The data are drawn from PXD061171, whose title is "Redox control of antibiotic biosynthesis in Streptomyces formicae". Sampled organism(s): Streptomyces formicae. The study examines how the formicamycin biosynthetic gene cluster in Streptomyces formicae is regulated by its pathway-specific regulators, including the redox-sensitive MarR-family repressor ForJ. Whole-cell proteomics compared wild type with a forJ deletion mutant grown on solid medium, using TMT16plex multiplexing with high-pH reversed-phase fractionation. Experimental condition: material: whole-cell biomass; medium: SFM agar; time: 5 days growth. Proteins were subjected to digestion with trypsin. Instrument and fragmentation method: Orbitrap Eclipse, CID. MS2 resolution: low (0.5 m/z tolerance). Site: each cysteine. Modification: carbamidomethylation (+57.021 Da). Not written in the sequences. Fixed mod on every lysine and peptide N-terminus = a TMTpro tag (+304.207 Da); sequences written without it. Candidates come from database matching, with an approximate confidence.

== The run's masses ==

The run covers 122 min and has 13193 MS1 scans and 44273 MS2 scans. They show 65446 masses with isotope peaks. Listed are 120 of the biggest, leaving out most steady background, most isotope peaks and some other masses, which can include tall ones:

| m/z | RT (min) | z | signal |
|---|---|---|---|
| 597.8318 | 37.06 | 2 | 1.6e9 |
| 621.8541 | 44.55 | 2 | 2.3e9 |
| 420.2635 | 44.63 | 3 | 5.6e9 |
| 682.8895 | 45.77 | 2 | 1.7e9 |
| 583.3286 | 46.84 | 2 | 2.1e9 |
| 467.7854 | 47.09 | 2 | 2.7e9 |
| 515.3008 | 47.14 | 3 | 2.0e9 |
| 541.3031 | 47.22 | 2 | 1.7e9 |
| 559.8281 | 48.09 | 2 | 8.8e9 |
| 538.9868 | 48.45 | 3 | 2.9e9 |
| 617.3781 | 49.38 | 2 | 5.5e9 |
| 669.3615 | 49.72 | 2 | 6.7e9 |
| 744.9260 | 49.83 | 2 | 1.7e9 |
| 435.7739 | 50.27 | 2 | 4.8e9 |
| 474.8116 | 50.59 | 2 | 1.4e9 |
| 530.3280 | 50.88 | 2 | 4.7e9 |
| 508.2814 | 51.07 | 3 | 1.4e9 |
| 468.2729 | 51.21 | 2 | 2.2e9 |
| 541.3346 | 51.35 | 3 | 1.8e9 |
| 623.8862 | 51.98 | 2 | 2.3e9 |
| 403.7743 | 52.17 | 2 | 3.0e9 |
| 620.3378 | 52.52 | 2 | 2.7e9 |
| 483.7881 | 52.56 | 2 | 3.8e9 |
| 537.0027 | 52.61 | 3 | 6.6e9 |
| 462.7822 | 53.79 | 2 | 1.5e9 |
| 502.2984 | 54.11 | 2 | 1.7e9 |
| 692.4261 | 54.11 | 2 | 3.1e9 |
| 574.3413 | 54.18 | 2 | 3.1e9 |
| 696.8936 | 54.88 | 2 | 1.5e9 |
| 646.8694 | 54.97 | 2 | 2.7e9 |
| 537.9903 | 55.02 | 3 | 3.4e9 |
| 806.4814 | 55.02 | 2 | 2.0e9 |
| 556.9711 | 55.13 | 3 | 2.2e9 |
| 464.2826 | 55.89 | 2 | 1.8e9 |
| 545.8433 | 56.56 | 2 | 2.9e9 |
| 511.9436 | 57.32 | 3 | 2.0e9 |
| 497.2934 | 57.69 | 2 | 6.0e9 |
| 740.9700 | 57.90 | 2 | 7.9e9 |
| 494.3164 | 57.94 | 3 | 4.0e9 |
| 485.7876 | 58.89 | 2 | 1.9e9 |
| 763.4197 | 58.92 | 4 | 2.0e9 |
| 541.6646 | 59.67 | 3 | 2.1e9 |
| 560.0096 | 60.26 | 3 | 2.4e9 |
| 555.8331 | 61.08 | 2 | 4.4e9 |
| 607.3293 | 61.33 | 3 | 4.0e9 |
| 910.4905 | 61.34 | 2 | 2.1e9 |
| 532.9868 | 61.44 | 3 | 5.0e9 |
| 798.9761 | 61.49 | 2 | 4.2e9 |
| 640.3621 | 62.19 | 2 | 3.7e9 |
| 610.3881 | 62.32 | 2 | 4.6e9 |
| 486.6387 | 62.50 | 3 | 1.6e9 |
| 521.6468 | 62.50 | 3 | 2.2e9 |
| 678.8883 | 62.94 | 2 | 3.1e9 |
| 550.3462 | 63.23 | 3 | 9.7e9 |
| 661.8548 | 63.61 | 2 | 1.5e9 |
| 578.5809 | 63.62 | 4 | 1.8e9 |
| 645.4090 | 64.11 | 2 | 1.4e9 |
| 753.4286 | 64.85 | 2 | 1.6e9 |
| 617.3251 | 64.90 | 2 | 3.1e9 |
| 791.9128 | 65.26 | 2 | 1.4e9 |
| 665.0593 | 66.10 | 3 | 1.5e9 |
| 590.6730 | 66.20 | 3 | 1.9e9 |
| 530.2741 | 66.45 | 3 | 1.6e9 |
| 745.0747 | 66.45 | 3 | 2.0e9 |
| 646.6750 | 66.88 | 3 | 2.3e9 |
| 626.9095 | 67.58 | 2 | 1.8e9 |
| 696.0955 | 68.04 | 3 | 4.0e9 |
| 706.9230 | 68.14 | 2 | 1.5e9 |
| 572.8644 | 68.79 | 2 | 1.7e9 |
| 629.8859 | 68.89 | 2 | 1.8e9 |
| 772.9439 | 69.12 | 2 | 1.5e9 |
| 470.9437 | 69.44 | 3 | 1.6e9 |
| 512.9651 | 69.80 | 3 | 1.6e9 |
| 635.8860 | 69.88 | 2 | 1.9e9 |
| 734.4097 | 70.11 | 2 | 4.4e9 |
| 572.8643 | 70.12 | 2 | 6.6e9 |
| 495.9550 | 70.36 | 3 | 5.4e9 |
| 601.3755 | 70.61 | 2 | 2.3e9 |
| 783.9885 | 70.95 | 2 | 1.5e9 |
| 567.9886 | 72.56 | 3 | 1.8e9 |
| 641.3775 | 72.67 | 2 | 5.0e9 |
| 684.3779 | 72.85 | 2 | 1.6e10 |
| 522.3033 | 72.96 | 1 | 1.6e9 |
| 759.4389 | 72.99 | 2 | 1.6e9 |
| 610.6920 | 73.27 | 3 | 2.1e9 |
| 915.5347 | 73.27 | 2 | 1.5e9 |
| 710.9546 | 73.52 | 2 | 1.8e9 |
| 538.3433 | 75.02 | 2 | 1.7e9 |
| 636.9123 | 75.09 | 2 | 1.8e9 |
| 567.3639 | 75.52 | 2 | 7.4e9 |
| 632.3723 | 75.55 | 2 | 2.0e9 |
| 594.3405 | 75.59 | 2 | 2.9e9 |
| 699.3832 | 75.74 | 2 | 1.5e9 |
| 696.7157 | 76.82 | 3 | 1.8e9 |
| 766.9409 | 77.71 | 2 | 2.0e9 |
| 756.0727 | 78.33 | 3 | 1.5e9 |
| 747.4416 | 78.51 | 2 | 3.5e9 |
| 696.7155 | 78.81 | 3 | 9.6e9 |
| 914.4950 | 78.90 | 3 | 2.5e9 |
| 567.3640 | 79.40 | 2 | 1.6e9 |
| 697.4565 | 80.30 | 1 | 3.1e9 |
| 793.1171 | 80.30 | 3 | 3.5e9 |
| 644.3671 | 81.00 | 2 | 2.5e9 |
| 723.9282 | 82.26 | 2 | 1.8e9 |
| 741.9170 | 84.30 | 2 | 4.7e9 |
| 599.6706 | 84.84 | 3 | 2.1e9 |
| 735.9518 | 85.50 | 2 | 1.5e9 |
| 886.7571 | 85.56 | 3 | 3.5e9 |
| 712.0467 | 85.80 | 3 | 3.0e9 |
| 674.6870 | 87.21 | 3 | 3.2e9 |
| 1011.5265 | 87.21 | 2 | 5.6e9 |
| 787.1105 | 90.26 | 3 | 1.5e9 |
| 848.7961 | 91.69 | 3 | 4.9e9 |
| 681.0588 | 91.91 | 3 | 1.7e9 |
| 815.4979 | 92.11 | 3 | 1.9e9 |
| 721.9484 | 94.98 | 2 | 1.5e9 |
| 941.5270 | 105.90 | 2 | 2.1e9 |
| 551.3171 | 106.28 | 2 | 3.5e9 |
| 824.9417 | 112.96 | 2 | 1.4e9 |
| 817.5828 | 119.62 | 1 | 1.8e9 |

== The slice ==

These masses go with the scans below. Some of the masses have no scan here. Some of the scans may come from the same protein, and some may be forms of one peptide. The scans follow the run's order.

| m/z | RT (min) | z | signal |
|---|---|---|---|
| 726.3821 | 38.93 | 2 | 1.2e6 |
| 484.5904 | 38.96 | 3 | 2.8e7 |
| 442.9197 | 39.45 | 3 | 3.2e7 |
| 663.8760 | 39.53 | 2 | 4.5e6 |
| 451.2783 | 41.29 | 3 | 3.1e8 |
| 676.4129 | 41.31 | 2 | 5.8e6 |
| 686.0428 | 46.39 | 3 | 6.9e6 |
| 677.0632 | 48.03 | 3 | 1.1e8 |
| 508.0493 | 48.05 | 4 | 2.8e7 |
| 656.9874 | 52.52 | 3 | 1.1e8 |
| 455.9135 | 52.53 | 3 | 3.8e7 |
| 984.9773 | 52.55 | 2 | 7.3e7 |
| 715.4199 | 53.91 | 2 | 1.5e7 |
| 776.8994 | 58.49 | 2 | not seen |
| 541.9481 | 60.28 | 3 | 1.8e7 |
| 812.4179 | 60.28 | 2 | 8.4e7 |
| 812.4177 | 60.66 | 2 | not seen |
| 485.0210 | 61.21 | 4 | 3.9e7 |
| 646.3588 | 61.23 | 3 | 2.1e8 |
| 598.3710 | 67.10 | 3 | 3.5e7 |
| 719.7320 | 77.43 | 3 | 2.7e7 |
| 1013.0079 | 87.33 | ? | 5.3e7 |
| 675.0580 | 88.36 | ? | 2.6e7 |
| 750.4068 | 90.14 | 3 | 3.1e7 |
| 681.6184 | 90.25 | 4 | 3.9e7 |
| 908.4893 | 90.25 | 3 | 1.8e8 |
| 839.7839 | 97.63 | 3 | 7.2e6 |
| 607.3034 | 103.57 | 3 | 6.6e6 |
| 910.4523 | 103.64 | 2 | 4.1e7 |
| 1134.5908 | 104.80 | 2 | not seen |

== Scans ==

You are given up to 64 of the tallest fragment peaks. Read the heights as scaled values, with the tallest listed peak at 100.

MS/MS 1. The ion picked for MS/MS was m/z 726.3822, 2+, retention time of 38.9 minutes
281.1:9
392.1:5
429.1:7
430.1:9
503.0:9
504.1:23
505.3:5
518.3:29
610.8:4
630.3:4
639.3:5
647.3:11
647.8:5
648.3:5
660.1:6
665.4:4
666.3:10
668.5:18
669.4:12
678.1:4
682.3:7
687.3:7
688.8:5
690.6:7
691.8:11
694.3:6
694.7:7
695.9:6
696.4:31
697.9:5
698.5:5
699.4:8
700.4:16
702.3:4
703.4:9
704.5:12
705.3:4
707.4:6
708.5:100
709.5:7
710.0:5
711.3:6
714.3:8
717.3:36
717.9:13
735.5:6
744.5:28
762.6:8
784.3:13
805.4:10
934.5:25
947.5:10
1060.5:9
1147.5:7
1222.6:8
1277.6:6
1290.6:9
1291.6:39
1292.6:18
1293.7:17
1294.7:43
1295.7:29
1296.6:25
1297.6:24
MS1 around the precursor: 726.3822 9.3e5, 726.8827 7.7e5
Top candidate: SLYHEGTQGR
Probability: 0.99
Interpreted peaks: 518.3: y5 | 647.3: y6 | 784.3: y7 | 947.5: y8 | 1060.5: y9 | 392.1: b1 | 505.3: b2 | 668.5: b3 | 805.4: b4 | 934.5: b5 | 610.8: b8²⁺ | 1277.6: b9 | 639.3: b9²⁺ | 630.3: y6-NH3 | 717.3: p-H2O²⁺

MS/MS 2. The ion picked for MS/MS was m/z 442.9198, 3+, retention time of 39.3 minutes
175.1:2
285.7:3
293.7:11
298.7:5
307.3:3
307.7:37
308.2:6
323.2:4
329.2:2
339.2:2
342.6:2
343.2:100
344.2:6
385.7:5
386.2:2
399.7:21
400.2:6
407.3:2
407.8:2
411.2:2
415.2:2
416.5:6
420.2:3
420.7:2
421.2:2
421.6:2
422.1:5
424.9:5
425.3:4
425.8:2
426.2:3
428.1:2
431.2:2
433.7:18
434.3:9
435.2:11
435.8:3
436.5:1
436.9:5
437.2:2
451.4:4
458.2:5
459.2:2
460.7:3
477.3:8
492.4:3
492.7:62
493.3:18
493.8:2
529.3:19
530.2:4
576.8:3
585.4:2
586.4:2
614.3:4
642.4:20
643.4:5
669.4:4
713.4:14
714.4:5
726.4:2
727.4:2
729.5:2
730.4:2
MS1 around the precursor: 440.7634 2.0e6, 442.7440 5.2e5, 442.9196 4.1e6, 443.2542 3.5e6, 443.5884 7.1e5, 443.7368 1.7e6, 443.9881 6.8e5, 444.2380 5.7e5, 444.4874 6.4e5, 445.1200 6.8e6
Top candidate: ATHALADPAR
Probability: 0.99
Interpreted peaks: 175.1: y1 | 343.2: y3 | 458.2: y4 | 529.3: y5 | 642.4: y6 | 713.4: y7 | 477.3: b2 | 614.3: b3 | 307.7: b3²⁺ | 399.7: b5²⁺ | 435.2: b6²⁺ | 492.7: b7²⁺ | 576.8: b9²⁺ | 530.2: y5 M+1 | 643.4: y6 M+1 | 714.4: y7 M+1

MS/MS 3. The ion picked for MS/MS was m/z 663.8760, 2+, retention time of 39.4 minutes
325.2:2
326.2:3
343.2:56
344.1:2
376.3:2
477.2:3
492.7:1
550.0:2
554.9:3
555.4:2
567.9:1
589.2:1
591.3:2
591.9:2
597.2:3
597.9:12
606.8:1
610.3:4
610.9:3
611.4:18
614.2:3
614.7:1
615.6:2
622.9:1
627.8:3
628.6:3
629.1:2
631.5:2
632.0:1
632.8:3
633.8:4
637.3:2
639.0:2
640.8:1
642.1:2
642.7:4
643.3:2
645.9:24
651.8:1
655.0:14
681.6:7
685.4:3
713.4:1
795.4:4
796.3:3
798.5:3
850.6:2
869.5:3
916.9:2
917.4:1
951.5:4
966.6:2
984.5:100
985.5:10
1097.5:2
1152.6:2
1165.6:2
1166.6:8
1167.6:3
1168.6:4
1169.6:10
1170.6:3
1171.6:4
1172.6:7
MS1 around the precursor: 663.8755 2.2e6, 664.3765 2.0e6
Same neutral mass as scan 2, in a different charge state and at about the same time. Recurring here: that scan's b2, b3 and y3.
Top candidate: ATHALADPAR
Probability: 0.99
Interpreted peaks: 343.2: y3 | 951.5: y9 | 376.3: b1 | 477.2: b2 | 614.2: b3 | 685.4: b4 | 798.5: b5 | 869.5: b6 | 984.5: b7 | 1152.6: b9 | 325.2: y3-H2O | 326.2: y3-NH3 | 655.0: p-H2O²⁺ | 985.5: b7 M+1

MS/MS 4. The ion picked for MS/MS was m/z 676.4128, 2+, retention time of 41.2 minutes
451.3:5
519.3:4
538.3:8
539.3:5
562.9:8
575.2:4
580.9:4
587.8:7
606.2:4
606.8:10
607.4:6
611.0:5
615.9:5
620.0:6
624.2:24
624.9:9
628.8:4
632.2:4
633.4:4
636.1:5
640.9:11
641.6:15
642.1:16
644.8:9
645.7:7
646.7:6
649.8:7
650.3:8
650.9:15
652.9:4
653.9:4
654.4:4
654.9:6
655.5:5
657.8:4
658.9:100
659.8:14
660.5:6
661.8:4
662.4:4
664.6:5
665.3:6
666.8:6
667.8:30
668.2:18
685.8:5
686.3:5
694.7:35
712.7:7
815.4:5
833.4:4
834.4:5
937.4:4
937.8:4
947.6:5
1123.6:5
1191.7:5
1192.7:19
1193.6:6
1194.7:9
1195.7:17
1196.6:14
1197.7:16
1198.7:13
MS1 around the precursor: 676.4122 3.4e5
Top candidate: TLSAHSK
Probability: 0.85
Interpreted peaks: 451.3: y1 | 538.3: y2 | 833.4: y5 | 519.3: b2 | 606.2: b3 | 815.4: y5-H2O

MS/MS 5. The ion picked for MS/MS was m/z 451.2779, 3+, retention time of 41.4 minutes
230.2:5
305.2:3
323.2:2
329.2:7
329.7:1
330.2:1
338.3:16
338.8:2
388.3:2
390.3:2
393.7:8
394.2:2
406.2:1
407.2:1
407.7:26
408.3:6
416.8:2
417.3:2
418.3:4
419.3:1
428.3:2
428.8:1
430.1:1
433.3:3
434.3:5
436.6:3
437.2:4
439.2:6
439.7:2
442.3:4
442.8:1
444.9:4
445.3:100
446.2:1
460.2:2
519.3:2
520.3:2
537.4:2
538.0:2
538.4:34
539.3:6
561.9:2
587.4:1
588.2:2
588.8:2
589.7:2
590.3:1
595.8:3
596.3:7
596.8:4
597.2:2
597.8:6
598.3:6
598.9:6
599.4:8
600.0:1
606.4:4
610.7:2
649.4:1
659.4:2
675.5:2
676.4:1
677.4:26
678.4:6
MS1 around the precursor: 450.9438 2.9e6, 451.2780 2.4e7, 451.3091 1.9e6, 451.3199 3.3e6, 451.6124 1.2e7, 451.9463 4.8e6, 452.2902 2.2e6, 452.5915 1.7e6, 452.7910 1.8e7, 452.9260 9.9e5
Top candidate: TLSAHSK
Probability: 0.95
Interpreted peaks: 538.4: y2 | 338.3: y3²⁺ | 417.3: y5²⁺ | 606.4: b3 | 677.4: b4 | 407.7: b5²⁺ | 445.3: p-H2O³⁺ | 539.3: y2 M+1 | 678.4: b4 M+1

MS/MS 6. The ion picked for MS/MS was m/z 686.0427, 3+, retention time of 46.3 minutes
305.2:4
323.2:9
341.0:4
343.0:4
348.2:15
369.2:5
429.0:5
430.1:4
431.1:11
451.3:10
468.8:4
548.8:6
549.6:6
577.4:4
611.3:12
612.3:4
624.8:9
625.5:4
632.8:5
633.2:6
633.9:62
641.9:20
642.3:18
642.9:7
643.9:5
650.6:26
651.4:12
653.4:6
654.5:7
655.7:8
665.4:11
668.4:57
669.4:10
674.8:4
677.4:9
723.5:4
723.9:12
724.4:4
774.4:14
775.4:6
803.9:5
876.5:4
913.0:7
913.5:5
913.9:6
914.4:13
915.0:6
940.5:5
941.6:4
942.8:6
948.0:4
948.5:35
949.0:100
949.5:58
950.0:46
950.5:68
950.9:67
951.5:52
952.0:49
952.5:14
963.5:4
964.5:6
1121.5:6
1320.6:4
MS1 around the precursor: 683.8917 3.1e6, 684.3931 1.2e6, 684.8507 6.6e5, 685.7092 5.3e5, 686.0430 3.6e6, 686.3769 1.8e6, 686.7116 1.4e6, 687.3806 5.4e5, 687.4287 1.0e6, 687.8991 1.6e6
Top candidate: KAGACGEYCK
Probability: 0.90
Interpreted peaks: 451.3: y1 | 611.3: y2 | 774.4: y3 | 624.8: y8²⁺ | 369.2: b1²⁺ | 468.8: b4²⁺ | 548.8: b5²⁺ | 577.4: b6²⁺ | 641.9: b7²⁺ | 723.9: b8²⁺ | 612.3: y2 M+1 | 775.4: y3 M+1

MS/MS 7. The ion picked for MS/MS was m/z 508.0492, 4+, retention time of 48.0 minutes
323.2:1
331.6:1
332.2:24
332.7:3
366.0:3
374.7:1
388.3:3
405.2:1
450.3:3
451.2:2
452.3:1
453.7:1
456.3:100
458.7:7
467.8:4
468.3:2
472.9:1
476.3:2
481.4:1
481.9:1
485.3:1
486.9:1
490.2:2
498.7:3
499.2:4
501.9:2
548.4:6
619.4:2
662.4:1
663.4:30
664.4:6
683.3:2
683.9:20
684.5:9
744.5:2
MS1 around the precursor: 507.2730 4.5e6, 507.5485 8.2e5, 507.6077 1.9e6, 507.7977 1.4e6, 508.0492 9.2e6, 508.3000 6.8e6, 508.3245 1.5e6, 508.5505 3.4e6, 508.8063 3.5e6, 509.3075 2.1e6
Top candidate: ENAESVKPDK
Probability: 0.99
Interpreted peaks: 663.4: y3 | 332.2: y3²⁺ | 467.8: b6²⁺ | 683.9: b7²⁺ | 664.4: y3 M+1

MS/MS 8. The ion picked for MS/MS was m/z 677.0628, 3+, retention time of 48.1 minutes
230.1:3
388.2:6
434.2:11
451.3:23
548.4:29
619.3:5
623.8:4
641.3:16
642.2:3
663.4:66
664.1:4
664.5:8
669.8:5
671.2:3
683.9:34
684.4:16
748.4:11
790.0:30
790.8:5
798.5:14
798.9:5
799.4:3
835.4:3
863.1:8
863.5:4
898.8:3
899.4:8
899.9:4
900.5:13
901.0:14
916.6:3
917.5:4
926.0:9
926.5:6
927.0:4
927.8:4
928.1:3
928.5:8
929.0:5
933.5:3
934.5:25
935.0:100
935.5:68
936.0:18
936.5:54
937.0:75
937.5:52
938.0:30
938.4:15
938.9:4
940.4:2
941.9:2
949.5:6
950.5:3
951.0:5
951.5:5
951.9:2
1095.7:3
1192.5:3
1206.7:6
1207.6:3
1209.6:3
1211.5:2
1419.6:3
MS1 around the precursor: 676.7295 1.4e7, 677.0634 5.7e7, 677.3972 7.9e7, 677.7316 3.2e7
Top candidate: ENAESVKPDK
Probability: 0.99
Interpreted peaks: 451.3: y1 | 663.4: y3 | 1095.7: y4 | 641.3: y6²⁺ | 798.5: y9²⁺ | 434.2: b1 | 619.3: b3 | 748.4: b4 | 835.4: b5 | 934.5: b6 | 683.9: b7²⁺ | 790.0: b9²⁺ | 917.5: b6-NH3 | 548.4: b2 or y4²⁺

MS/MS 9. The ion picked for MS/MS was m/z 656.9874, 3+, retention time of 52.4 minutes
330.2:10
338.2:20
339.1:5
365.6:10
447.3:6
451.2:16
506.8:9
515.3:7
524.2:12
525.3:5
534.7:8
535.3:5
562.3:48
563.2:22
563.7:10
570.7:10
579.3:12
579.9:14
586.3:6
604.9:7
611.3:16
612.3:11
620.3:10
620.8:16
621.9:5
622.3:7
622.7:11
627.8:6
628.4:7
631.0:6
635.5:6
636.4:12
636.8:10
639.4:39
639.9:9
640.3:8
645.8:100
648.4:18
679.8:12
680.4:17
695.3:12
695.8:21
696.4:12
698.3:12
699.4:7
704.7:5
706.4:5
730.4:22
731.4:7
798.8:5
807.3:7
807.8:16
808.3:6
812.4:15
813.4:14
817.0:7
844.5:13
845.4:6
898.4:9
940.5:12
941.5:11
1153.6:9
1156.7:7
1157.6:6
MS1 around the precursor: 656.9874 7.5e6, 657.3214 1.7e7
Top candidate: AADPANGQQNSSWYR
Probability: 0.99
Interpreted peaks: 338.2: y2 | 524.2: y3 | 611.3: y4 | 698.3: y5 | 812.4: y6 | 940.5: y7 | 534.7: y8²⁺ | 563.7: y9²⁺ | 620.3: y10²⁺ | 447.3: b2 | 562.3: b3 | 730.4: b5 | 844.5: b6 | 451.2: b7²⁺ | 515.3: b8²⁺ | 579.3: b9²⁺ | 636.4: b10²⁺ | 679.8: b11²⁺ | 898.4: b14²⁺ | 695.3: y12-H2O²⁺ | 525.3: y3 M+1 | 699.4: y5 M+1 | 731.4: b5 M+1 | 845.4: b6 M+1

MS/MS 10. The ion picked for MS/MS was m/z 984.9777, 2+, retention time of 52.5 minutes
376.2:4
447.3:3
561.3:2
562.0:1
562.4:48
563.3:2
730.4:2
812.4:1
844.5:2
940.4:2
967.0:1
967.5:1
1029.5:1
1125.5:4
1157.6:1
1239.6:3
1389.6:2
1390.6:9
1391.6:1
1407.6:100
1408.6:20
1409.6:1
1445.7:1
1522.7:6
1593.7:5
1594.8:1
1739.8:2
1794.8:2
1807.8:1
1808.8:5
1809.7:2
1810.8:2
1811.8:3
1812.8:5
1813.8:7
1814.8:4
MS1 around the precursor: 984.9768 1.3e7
Same neutral mass as scan 9, at another charge and at about the same time. Shared peaks include that scan's b2, b3, b5, b6 and y6.
Top candidate: AADPANGQQNSSWYR
Probability: 0.99
Interpreted peaks: 812.4: y6 | 1125.5: y9 | 1239.6: y10 | 1407.6: y12 | 1522.7: y13 | 1593.7: y14 | 376.2: b1 | 447.3: b2 | 562.4: b3 | 730.4: b5 | 844.5: b6 | 1029.5: b8 | 1157.6: b9 | 1445.7: b12 | 1794.8: b14 | 1389.6: y12-H2O | 1390.6: y12-NH3 | 563.3: b3 M+1 | 1391.6: y12-NH3 M+1 | 1408.6: y12 M+1 | 1594.8: y14 M+1

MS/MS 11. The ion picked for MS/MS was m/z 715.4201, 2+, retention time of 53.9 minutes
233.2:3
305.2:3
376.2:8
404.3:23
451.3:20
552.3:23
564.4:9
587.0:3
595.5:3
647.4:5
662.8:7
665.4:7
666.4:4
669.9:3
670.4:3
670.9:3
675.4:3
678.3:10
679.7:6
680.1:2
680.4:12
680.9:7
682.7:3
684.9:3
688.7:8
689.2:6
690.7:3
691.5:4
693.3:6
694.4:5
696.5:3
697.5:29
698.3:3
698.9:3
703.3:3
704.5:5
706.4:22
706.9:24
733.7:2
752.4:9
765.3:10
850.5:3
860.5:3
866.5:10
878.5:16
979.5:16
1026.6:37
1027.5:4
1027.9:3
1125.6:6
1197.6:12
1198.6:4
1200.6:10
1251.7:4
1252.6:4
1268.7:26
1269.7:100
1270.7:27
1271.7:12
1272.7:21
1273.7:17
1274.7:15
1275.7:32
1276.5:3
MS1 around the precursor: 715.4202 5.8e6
Top candidate: VCNSITK
Probability: 0.99
Interpreted peaks: 451.3: y1 | 552.3: y2 | 665.4: y3 | 752.4: y4 | 866.5: y5 | 1026.6: y6 | 404.3: b1 | 564.4: b2 | 678.3: b3 | 765.3: b4 | 878.5: b5 | 979.5: b6 | 647.4: y3-H2O | 860.5: b5-H2O | 376.2: a1 | 850.5: a5 | 706.4: p-H2O²⁺ | 666.4: y3 M+1 | 1027.5: y6 M+1

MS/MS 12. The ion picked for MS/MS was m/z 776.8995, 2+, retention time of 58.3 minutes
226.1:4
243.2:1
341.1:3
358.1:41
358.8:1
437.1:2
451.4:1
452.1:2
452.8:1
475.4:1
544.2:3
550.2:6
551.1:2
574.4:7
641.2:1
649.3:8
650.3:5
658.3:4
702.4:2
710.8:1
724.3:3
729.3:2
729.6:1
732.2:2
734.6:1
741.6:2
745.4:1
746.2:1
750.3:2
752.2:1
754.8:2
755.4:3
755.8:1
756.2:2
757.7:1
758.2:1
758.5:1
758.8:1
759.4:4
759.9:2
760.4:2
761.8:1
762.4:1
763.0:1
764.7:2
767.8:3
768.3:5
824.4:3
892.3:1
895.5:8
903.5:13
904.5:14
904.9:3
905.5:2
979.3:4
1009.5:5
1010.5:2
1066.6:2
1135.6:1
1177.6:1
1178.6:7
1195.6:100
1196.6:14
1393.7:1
Top candidate: GIVSYANGEPQN
Probability: 0.99
Interpreted peaks: 358.1: y3 | 544.2: y5 | 658.3: y6 | 729.3: y7 | 979.3: y9 | 574.4: b3 | 824.4: b5 | 895.5: b6 | 1009.5: b7 | 1066.6: b8 | 1195.6: b9 | 341.1: y3-NH3 | 1178.6: b9-NH3 | 767.8: p-H2O²⁺ | 1010.5: b7 M+1 | 1196.6: b9 M+1

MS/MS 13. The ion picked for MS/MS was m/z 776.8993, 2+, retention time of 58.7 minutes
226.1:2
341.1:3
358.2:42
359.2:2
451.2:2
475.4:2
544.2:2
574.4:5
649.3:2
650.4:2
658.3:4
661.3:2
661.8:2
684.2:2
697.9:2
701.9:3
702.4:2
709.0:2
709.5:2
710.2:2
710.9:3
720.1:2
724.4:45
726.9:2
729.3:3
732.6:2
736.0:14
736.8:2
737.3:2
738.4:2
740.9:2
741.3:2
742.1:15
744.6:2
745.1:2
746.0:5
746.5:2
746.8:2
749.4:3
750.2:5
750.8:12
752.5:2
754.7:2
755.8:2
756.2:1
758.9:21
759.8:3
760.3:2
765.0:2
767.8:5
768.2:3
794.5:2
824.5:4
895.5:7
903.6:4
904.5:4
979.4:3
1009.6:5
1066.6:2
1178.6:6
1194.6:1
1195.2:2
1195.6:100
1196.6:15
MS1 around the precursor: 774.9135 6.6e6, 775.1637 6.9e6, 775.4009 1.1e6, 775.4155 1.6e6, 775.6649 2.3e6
Same precursor as scan 12 and at about the same time. The peaks in common include that scan's b7, b8, b9, y3, y5, y6, y7 and y9.
Top candidate: GIVSYANGEPQN
Probability: 0.99
Interpreted peaks: 358.2: y3 | 544.2: y5 | 658.3: y6 | 729.3: y7 | 979.4: y9 | 574.4: b3 | 661.3: b4 | 824.5: b5 | 895.5: b6 | 1009.6: b7 | 1066.6: b8 | 1195.6: b9 | 341.1: y3-NH3 | 1178.6: b9-NH3 | 359.2: y3 M+1 | 1196.6: b9 M+1

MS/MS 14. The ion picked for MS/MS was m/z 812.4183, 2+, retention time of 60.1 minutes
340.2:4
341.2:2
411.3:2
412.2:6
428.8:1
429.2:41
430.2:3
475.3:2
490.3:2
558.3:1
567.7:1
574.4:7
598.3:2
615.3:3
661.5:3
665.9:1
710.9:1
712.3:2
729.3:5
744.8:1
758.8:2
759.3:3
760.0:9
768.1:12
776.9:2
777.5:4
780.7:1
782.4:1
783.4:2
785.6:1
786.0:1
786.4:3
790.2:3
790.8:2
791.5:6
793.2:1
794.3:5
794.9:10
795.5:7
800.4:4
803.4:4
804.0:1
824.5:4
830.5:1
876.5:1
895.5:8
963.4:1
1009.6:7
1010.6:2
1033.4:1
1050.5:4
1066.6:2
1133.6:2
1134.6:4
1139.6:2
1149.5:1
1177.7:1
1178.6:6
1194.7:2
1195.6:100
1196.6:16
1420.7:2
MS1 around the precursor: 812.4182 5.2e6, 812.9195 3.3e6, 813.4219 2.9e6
Against scan 12, the neutral mass is about 71.04 Da heavier. Recurring here: scan 12's b3, b5, b6, b7, b8 and b9. Shifted by that mass: scan 12's y3 to 429.2 (y4 here), y5 to 615.3 (y6 here), y6 to 729.3 (y7 here), y7 to 800.4 (y8 here), y9 to 1050.5 (y10 here).
Top candidate: GIVSYANGEPQNA
Probability: 0.99
Interpreted peaks: 429.2: y4 | 558.3: y5 | 615.3: y6 | 729.3: y7 | 800.4: y8 | 1050.5: y10 | 574.4: b3 | 661.5: b4 | 824.5: b5 | 895.5: b6 | 1009.6: b7 | 1066.6: b8 | 1195.6: b9 | 412.2: y4-NH3 | 1178.6: b9-NH3 | 803.4: p-H2O²⁺ | 430.2: y4 M+1 | 1010.6: b7 M+1 | 1196.6: b9 M+1

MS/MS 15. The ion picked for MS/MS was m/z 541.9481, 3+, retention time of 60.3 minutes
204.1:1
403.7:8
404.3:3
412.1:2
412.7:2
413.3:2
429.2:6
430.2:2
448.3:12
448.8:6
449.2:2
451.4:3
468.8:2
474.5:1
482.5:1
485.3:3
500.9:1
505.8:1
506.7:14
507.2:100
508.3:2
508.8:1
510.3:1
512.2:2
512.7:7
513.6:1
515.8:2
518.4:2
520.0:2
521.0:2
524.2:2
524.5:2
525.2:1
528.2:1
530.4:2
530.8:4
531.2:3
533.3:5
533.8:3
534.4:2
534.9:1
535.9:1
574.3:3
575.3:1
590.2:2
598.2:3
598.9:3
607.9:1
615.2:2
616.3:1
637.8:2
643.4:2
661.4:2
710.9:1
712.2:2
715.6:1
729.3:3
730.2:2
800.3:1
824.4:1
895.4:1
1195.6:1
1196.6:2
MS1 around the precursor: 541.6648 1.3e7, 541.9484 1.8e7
The same neutral mass as scan 14, at another charge and at about the same time. Recurring here: that scan's b3, y4 and y7.
Top candidate: GIVSYANGEPQNA
Probability: 0.90
Interpreted peaks: 429.2: y4 | 729.3: y7 | 574.3: b3 | 448.3: b6²⁺ | 533.8: b8²⁺ | 430.2: y4 M+1 | 575.3: b3 M+1

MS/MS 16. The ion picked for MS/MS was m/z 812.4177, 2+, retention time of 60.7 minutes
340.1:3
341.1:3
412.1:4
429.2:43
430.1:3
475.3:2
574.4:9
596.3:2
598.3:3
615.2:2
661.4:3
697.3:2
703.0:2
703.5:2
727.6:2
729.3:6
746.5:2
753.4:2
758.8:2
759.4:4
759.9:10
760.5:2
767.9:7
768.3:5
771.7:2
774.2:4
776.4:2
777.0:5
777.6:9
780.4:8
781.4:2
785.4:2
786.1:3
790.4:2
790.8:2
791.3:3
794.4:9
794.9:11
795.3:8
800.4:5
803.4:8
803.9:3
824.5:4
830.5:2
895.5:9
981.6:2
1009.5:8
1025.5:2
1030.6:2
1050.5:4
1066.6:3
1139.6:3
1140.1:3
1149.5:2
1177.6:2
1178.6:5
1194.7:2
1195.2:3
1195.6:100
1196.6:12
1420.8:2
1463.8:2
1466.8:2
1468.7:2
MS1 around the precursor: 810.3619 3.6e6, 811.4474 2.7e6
The same precursor as scan 14. The peaks in common include that scan's b7, b8, b9, y4, y6, y7, y8 and y10.
Top candidate: GIVSYANGEPQNA
Probability: 0.99
Interpreted peaks: 429.2: y4 | 615.2: y6 | 729.3: y7 | 800.4: y8 | 1050.5: y10 | 1149.5: y11 | 475.3: b2 | 574.4: b3 | 661.4: b4 | 824.5: b5 | 895.5: b6 | 1009.5: b7 | 1066.6: b8 | 1195.6: b9 | 1420.8: b11 | 412.1: y4-NH3 | 598.3: y6-NH3 | 1178.6: b9-NH3 | 981.6: a7 | 803.4: p-H2O²⁺ | 430.1: y4 M+1 | 1196.6: b9 M+1

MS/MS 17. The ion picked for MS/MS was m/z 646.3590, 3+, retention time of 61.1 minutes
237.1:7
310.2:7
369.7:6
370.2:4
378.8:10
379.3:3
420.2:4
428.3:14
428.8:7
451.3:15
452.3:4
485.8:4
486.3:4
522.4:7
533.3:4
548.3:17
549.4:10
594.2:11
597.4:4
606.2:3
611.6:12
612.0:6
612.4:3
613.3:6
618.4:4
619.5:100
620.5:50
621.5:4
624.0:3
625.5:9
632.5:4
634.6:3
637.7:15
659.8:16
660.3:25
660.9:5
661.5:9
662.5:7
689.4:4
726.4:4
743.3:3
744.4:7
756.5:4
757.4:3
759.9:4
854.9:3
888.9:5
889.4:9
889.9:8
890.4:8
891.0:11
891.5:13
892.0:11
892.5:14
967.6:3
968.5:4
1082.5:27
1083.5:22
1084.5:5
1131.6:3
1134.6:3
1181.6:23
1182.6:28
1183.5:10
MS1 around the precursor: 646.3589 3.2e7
Top candidate: DIVGYDDVHPAK
Probability: 0.99
Interpreted peaks: 451.3: y1 | 522.4: y2 | 619.5: y3 | 310.2: y3²⁺ | 756.5: y4 | 378.8: y4²⁺ | 428.3: y5²⁺ | 485.8: y6²⁺ | 420.2: b1 | 533.3: b2 | 632.5: b3 | 689.4: b4 | 967.6: b6 | 1082.5: b7 | 1181.6: b8 | 660.3: b9²⁺ | 452.3: y1 M+1 | 620.5: y3 M+1 | 1083.5: b7 M+1

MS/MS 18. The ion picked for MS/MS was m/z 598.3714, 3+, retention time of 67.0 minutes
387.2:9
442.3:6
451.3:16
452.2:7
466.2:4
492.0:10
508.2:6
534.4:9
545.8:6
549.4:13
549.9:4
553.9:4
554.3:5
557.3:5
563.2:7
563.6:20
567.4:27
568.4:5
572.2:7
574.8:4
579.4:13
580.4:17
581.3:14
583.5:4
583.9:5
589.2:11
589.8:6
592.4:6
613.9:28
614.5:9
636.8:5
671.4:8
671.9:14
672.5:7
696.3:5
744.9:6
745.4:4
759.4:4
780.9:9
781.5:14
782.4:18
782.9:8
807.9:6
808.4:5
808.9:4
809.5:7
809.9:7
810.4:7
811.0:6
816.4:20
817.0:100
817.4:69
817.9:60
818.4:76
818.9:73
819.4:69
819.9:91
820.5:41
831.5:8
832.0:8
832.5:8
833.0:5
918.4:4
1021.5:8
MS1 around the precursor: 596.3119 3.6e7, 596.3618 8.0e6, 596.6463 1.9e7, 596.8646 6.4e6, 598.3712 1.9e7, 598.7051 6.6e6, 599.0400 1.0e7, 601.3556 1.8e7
Top candidate: FDELTKK
Probability: 0.90
Interpreted peaks: 451.3: y1 | 613.9: y5²⁺ | 671.4: y6²⁺ | 567.4: b2 | 696.3: b3 | 809.5: b4 | 549.4: y4²⁺ or b2-H2O | 568.4: b2 M+1

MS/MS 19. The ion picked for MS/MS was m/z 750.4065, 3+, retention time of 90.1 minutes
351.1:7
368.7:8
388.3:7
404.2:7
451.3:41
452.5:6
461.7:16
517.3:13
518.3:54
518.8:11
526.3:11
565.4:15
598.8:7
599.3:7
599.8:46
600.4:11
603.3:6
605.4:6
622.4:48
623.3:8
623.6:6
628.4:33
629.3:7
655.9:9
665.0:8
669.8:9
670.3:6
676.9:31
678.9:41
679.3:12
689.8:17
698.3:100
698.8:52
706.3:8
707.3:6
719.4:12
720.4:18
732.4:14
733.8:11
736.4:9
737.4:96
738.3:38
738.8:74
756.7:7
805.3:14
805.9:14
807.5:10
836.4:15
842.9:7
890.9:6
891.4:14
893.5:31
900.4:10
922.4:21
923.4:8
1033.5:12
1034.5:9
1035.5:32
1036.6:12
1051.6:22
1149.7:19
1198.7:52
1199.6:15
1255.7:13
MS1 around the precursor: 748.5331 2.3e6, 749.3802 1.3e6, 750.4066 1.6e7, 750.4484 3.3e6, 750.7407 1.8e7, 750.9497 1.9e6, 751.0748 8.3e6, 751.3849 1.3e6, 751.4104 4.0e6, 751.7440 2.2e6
Top candidate: GNFLADLYGTGVDGNK
Probability: 0.99
Interpreted peaks: 451.3: y1 | 565.4: y2 | 622.4: y3 | 737.4: y4 | 836.4: y5 | 893.5: y6 | 1051.6: y8 | 526.3: y8²⁺ | 736.4: b4 | 807.5: b5 | 404.2: b5²⁺ | 922.4: b6 | 461.7: b6²⁺ | 1035.5: b7 | 1198.7: b8 | 599.8: b8²⁺ | 1255.7: b9 | 628.4: b9²⁺ | 678.9: b10²⁺ | 842.9: b14²⁺ | 900.4: b15²⁺ | 720.4: y4-NH3 | 517.3: y8-H2O²⁺ | 598.8: y9-H2O²⁺ | 698.3: b11-H2O²⁺ | 890.9: b15-H2O²⁺ | 719.4: b4-NH3 or y4-H2O | 452.5: y1 M+1 | 738.3: y4 M+1 | 923.4: b6 M+1 | 1036.6: b7 M+1 | 1199.6: b8 M+1

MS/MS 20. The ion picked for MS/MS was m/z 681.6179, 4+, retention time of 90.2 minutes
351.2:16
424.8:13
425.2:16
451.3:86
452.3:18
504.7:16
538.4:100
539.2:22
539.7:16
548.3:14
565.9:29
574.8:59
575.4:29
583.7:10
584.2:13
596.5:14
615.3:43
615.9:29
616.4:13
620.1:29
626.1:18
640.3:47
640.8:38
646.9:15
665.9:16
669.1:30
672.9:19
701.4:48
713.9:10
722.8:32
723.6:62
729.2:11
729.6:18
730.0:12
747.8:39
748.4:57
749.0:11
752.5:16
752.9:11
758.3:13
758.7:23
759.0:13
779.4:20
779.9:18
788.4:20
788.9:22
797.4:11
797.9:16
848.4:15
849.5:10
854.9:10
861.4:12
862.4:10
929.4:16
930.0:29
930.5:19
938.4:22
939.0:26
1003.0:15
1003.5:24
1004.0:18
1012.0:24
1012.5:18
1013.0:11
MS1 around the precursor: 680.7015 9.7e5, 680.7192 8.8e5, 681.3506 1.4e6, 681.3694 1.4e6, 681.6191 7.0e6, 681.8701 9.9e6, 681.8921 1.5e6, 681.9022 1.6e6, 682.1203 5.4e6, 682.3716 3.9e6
Top candidate: AIEQDFSAINTVNPAFYSK
Probability: 0.99
Interpreted peaks: 451.3: y1 | 538.4: y2 | 701.4: y3 | 848.4: y4 | 615.3: y8²⁺ | 665.9: y9²⁺ | 722.8: y10²⁺ | 779.4: y11²⁺ | 861.4: b5 | 640.3: b9²⁺ | 748.4: b11²⁺ | 797.4: b12²⁺ | 938.4: b15²⁺ | 1012.0: b16²⁺ | 452.3: y1 M+1 | 539.2: y2 M+1

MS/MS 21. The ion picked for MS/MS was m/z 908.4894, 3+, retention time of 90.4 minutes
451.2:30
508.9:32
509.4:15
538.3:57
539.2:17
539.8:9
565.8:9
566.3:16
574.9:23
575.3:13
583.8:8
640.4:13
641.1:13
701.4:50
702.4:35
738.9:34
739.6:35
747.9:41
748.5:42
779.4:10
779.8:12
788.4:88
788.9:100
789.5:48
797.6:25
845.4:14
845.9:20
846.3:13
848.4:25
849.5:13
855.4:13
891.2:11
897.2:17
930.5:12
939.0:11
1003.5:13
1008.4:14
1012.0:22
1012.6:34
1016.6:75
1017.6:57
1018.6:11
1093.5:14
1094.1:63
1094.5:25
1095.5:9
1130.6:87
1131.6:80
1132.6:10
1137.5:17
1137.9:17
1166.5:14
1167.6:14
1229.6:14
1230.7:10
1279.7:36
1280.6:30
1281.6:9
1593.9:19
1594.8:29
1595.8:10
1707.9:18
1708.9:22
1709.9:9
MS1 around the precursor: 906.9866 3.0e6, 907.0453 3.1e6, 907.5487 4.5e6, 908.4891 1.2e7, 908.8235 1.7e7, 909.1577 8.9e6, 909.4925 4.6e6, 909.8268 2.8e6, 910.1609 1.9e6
Same neutral mass as scan 20, at another charge and at about the same time. Shared peaks include that scan's b11²⁺, b12²⁺, b16²⁺, y1, y2, y3, y4 and y11²⁺.
Top candidate: AIEQDFSAINTVNPAFYSK
Probability: 0.99
Interpreted peaks: 451.2: y1 | 538.3: y2 | 701.4: y3 | 848.4: y4 | 1016.6: y6 | 508.9: y6²⁺ | 1130.6: y7 | 565.8: y7²⁺ | 1229.6: y8 | 779.8: y11²⁺ | 1008.4: b6 | 1166.5: b8 | 583.8: b8²⁺ | 1279.7: b9 | 640.4: b9²⁺ | 747.9: b11²⁺ | 1593.9: b12 | 797.6: b12²⁺ | 1707.9: b13 | 1012.0: b16²⁺ | 1094.1: b17²⁺ | 1137.5: b18²⁺ | 738.9: b11-H2O²⁺ | 788.4: b12-H2O²⁺ | 845.4: b13-H2O²⁺ | 539.2: y2 M+1 | 849.5: y4 M+1 | 1017.6: y6 M+1 | 1230.7: y8 M+1 | 1280.6: b9 M+1 | 1708.9: b13 M+1

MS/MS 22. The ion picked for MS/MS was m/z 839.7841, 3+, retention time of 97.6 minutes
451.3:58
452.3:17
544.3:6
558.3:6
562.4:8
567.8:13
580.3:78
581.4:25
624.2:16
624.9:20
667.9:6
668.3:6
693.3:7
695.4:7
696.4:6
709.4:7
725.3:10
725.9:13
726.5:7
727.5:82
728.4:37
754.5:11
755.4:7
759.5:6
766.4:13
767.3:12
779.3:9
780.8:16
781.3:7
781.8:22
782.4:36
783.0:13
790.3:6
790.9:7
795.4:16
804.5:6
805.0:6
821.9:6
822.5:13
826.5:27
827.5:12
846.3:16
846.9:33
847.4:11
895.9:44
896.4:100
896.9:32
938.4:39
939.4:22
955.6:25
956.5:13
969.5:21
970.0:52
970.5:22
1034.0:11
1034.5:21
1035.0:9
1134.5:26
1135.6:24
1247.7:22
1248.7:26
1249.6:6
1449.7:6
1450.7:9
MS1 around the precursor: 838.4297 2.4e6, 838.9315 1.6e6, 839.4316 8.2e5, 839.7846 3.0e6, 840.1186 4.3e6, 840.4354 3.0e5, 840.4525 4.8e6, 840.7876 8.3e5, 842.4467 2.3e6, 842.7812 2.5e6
Top candidate: FDQAGDPVLSDIEVFEK
Probability: 0.99
Interpreted peaks: 451.3: y1 | 580.3: y2 | 727.5: y3 | 826.5: y4 | 955.6: y5 | 790.3: y11²⁺ | 695.4: b3 | 766.4: b4 | 938.4: b6 | 1134.5: b8 | 567.8: b8²⁺ | 1247.7: b9 | 624.2: b9²⁺ | 667.9: b10²⁺ | 1449.7: b11 | 725.3: b11²⁺ | 782.4: b12²⁺ | 846.9: b13²⁺ | 896.4: b14²⁺ | 969.5: b15²⁺ | 562.4: y2-H2O | 709.4: y3-H2O | 795.4: a5 | 1034.0: b16²⁺ or y16²⁺ | 581.4: y2 M+1 | 728.4: y3 M+1 | 827.5: y4 M+1 | 939.4: b6 M+1 | 956.5: y5 M+1 | 1135.6: b8 M+1

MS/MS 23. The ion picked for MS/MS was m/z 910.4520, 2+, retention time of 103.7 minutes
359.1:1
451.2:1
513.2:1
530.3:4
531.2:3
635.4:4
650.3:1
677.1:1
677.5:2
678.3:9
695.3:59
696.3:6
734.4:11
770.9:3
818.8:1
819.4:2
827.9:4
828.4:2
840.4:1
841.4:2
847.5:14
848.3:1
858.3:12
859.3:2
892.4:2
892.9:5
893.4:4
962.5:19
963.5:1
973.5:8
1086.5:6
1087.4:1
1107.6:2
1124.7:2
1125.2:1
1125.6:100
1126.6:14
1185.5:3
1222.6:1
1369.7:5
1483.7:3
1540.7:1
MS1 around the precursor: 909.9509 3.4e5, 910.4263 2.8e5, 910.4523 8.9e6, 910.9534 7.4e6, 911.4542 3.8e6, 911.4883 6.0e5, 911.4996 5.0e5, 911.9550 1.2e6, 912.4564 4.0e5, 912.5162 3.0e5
Top candidate: SGWVLDYPFNGNF
Probability: 0.99
Interpreted peaks: 451.2: y4 | 695.3: y6 | 858.3: y7 | 973.5: y8 | 1086.5: y9 | 1185.5: y10 | 635.4: b3 | 734.4: b4 | 847.5: b5 | 962.5: b6 | 1125.6: b7 | 1222.6: b8 | 1369.7: b9 | 1483.7: b10 | 678.3: y6-NH3 | 1107.6: b7-H2O | 696.3: y6 M+1 | 859.3: y7 M+1 | 963.5: b6 M+1 | 1087.4: y9 M+1 | 1126.6: b7 M+1

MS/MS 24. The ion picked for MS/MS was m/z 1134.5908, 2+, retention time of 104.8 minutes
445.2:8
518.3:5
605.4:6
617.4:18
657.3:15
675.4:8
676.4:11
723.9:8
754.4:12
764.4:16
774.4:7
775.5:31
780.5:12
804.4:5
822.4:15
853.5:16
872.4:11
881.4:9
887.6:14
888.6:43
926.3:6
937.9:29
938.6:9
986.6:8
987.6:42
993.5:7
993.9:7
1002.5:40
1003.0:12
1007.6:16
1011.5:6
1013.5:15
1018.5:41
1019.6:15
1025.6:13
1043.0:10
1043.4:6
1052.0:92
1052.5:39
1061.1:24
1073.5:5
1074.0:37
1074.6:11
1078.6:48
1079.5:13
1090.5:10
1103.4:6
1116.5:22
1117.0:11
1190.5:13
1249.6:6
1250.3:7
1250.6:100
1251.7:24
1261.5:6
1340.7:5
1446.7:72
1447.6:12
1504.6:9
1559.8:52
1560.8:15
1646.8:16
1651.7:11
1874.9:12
Top candidate: NVVFDQAGDPVLSDIEVF
Probability: 0.99
Interpreted peaks: 822.4: y7 | 1018.5: y9 | 1190.5: y11 | 1261.5: y12 | 1504.6: y14 | 1651.7: y15 | 518.3: b2 | 617.4: b3 | 764.4: b4 | 1007.6: b6 | 1078.6: b7 | 1250.6: b9 | 1446.7: b11 | 1559.8: b12 | 1646.8: b13 | 1874.9: b15 | 804.4: y7-H2O | 1019.6: y9 M+1 | 1079.5: b7 M+1 | 1251.7: b9 M+1 | 1447.6: b11 M+1 | 1560.8: b12 M+1

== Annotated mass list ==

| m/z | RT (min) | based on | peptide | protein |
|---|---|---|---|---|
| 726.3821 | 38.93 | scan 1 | SLYHEGTQGR | Bacterial transcriptional activator domain-containing protein (A0A291QE28) |
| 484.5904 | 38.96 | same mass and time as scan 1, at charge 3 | SLYHEGTQGR | Bacterial transcriptional activator domain-containing protein (A0A291QE28) |
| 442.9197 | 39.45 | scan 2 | ATHALADPAR | Bacterial transcriptional activator domain-containing protein (A0A291QE28) |
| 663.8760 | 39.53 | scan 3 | ATHALADPAR | Bacterial transcriptional activator domain-containing protein (A0A291QE28) |
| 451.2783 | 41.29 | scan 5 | TLSAHSK | Dipeptide-binding ABC transporter, periplasmic substrate-binding component (A0A291QEU3) |
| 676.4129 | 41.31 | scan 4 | TLSAHSK | Dipeptide-binding ABC transporter, periplasmic substrate-binding component (A0A291QEU3) |
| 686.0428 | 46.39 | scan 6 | KAGACGEYCK | Dipeptide-binding ABC transporter, periplasmic substrate-binding component (A0A291QEU3) |
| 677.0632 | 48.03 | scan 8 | ENAESVKPDK | Dipeptide-binding ABC transporter, periplasmic substrate-binding component (A0A291QEU3) |
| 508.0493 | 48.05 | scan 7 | ENAESVKPDK | Dipeptide-binding ABC transporter, periplasmic substrate-binding component (A0A291QEU3) |
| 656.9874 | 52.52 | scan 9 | AADPANGQQNSSWYR | Dipeptide-binding ABC transporter, periplasmic substrate-binding component (A0A291QEU3) |
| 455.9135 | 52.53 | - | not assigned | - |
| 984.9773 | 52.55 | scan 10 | AADPANGQQNSSWYR | Dipeptide-binding ABC transporter, periplasmic substrate-binding component (A0A291QEU3) |
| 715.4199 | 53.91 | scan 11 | VCNSITK | Dipeptide-binding ABC transporter, periplasmic substrate-binding component (A0A291QEU3) |
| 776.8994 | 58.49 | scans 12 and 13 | GIVSYANGEPQN | Dipeptide-binding ABC transporter, periplasmic substrate-binding component (A0A291QEU3) |
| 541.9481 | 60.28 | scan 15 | GIVSYANGEPQNA | Dipeptide-binding ABC transporter, periplasmic substrate-binding component (A0A291QEU3) |
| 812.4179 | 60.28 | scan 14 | GIVSYANGEPQNA | Dipeptide-binding ABC transporter, periplasmic substrate-binding component (A0A291QEU3) |
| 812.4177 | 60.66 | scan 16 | GIVSYANGEPQNA | Dipeptide-binding ABC transporter, periplasmic substrate-binding component (A0A291QEU3) |
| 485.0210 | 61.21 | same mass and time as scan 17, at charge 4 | DIVGYDDVHPAK | Dipeptide-binding ABC transporter, periplasmic substrate-binding component (A0A291QEU3) |
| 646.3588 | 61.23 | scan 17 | DIVGYDDVHPAK | Dipeptide-binding ABC transporter, periplasmic substrate-binding component (A0A291QEU3) |
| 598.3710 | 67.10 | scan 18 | FDELTKK | Dipeptide-binding ABC transporter, periplasmic substrate-binding component (A0A291QEU3) |
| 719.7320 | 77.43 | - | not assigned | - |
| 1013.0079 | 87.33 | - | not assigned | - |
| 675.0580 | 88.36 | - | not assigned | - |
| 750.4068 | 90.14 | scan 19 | GNFLADLYGTGVDGNK | Dipeptide-binding ABC transporter, periplasmic substrate-binding component (A0A291QEU3) |
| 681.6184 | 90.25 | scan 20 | AIEQDFSAINTVNPAFYSK | Dipeptide-binding ABC transporter, periplasmic substrate-binding component (A0A291QEU3) |
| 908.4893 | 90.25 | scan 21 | AIEQDFSAINTVNPAFYSK | Dipeptide-binding ABC transporter, periplasmic substrate-binding component (A0A291QEU3) |
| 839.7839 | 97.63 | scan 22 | FDQAGDPVLSDIEVFEK | Dipeptide-binding ABC transporter, periplasmic substrate-binding component (A0A291QEU3) |
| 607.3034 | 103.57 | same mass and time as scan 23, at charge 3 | SGWVLDYPFNGNF | Dipeptide-binding ABC transporter, periplasmic substrate-binding component (A0A291QEU3) |
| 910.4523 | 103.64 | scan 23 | SGWVLDYPFNGNF | Dipeptide-binding ABC transporter, periplasmic substrate-binding component (A0A291QEU3) |
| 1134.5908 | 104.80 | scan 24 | NVVFDQAGDPVLSDIEVF | Dipeptide-binding ABC transporter, periplasmic substrate-binding component (A0A291QEU3) |

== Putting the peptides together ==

- Scans 1, 2 and 3: 2 peptides of Bacterial transcriptional activator domain-containing protein (KY5_4695, A0A291QE28). These scans cover residues 869-878 and 970-979 of its 1019 residues.
- Scans 4, 5, 6, 7, 8, 9, 10, 11, 12, 13, 14, 15, 16, 17, 18, 19, 20, 21, 22, 23 and 24: 14 peptides of Dipeptide-binding ABC transporter, periplasmic substrate-binding component (KY5_5211, A0A291QEU3). These scans cover residues 40-52, 86-95, 128-154, 289-307, 353-362, 400-406, 438-463, 471-477, 512-518 and 522-541 of its 541 residues.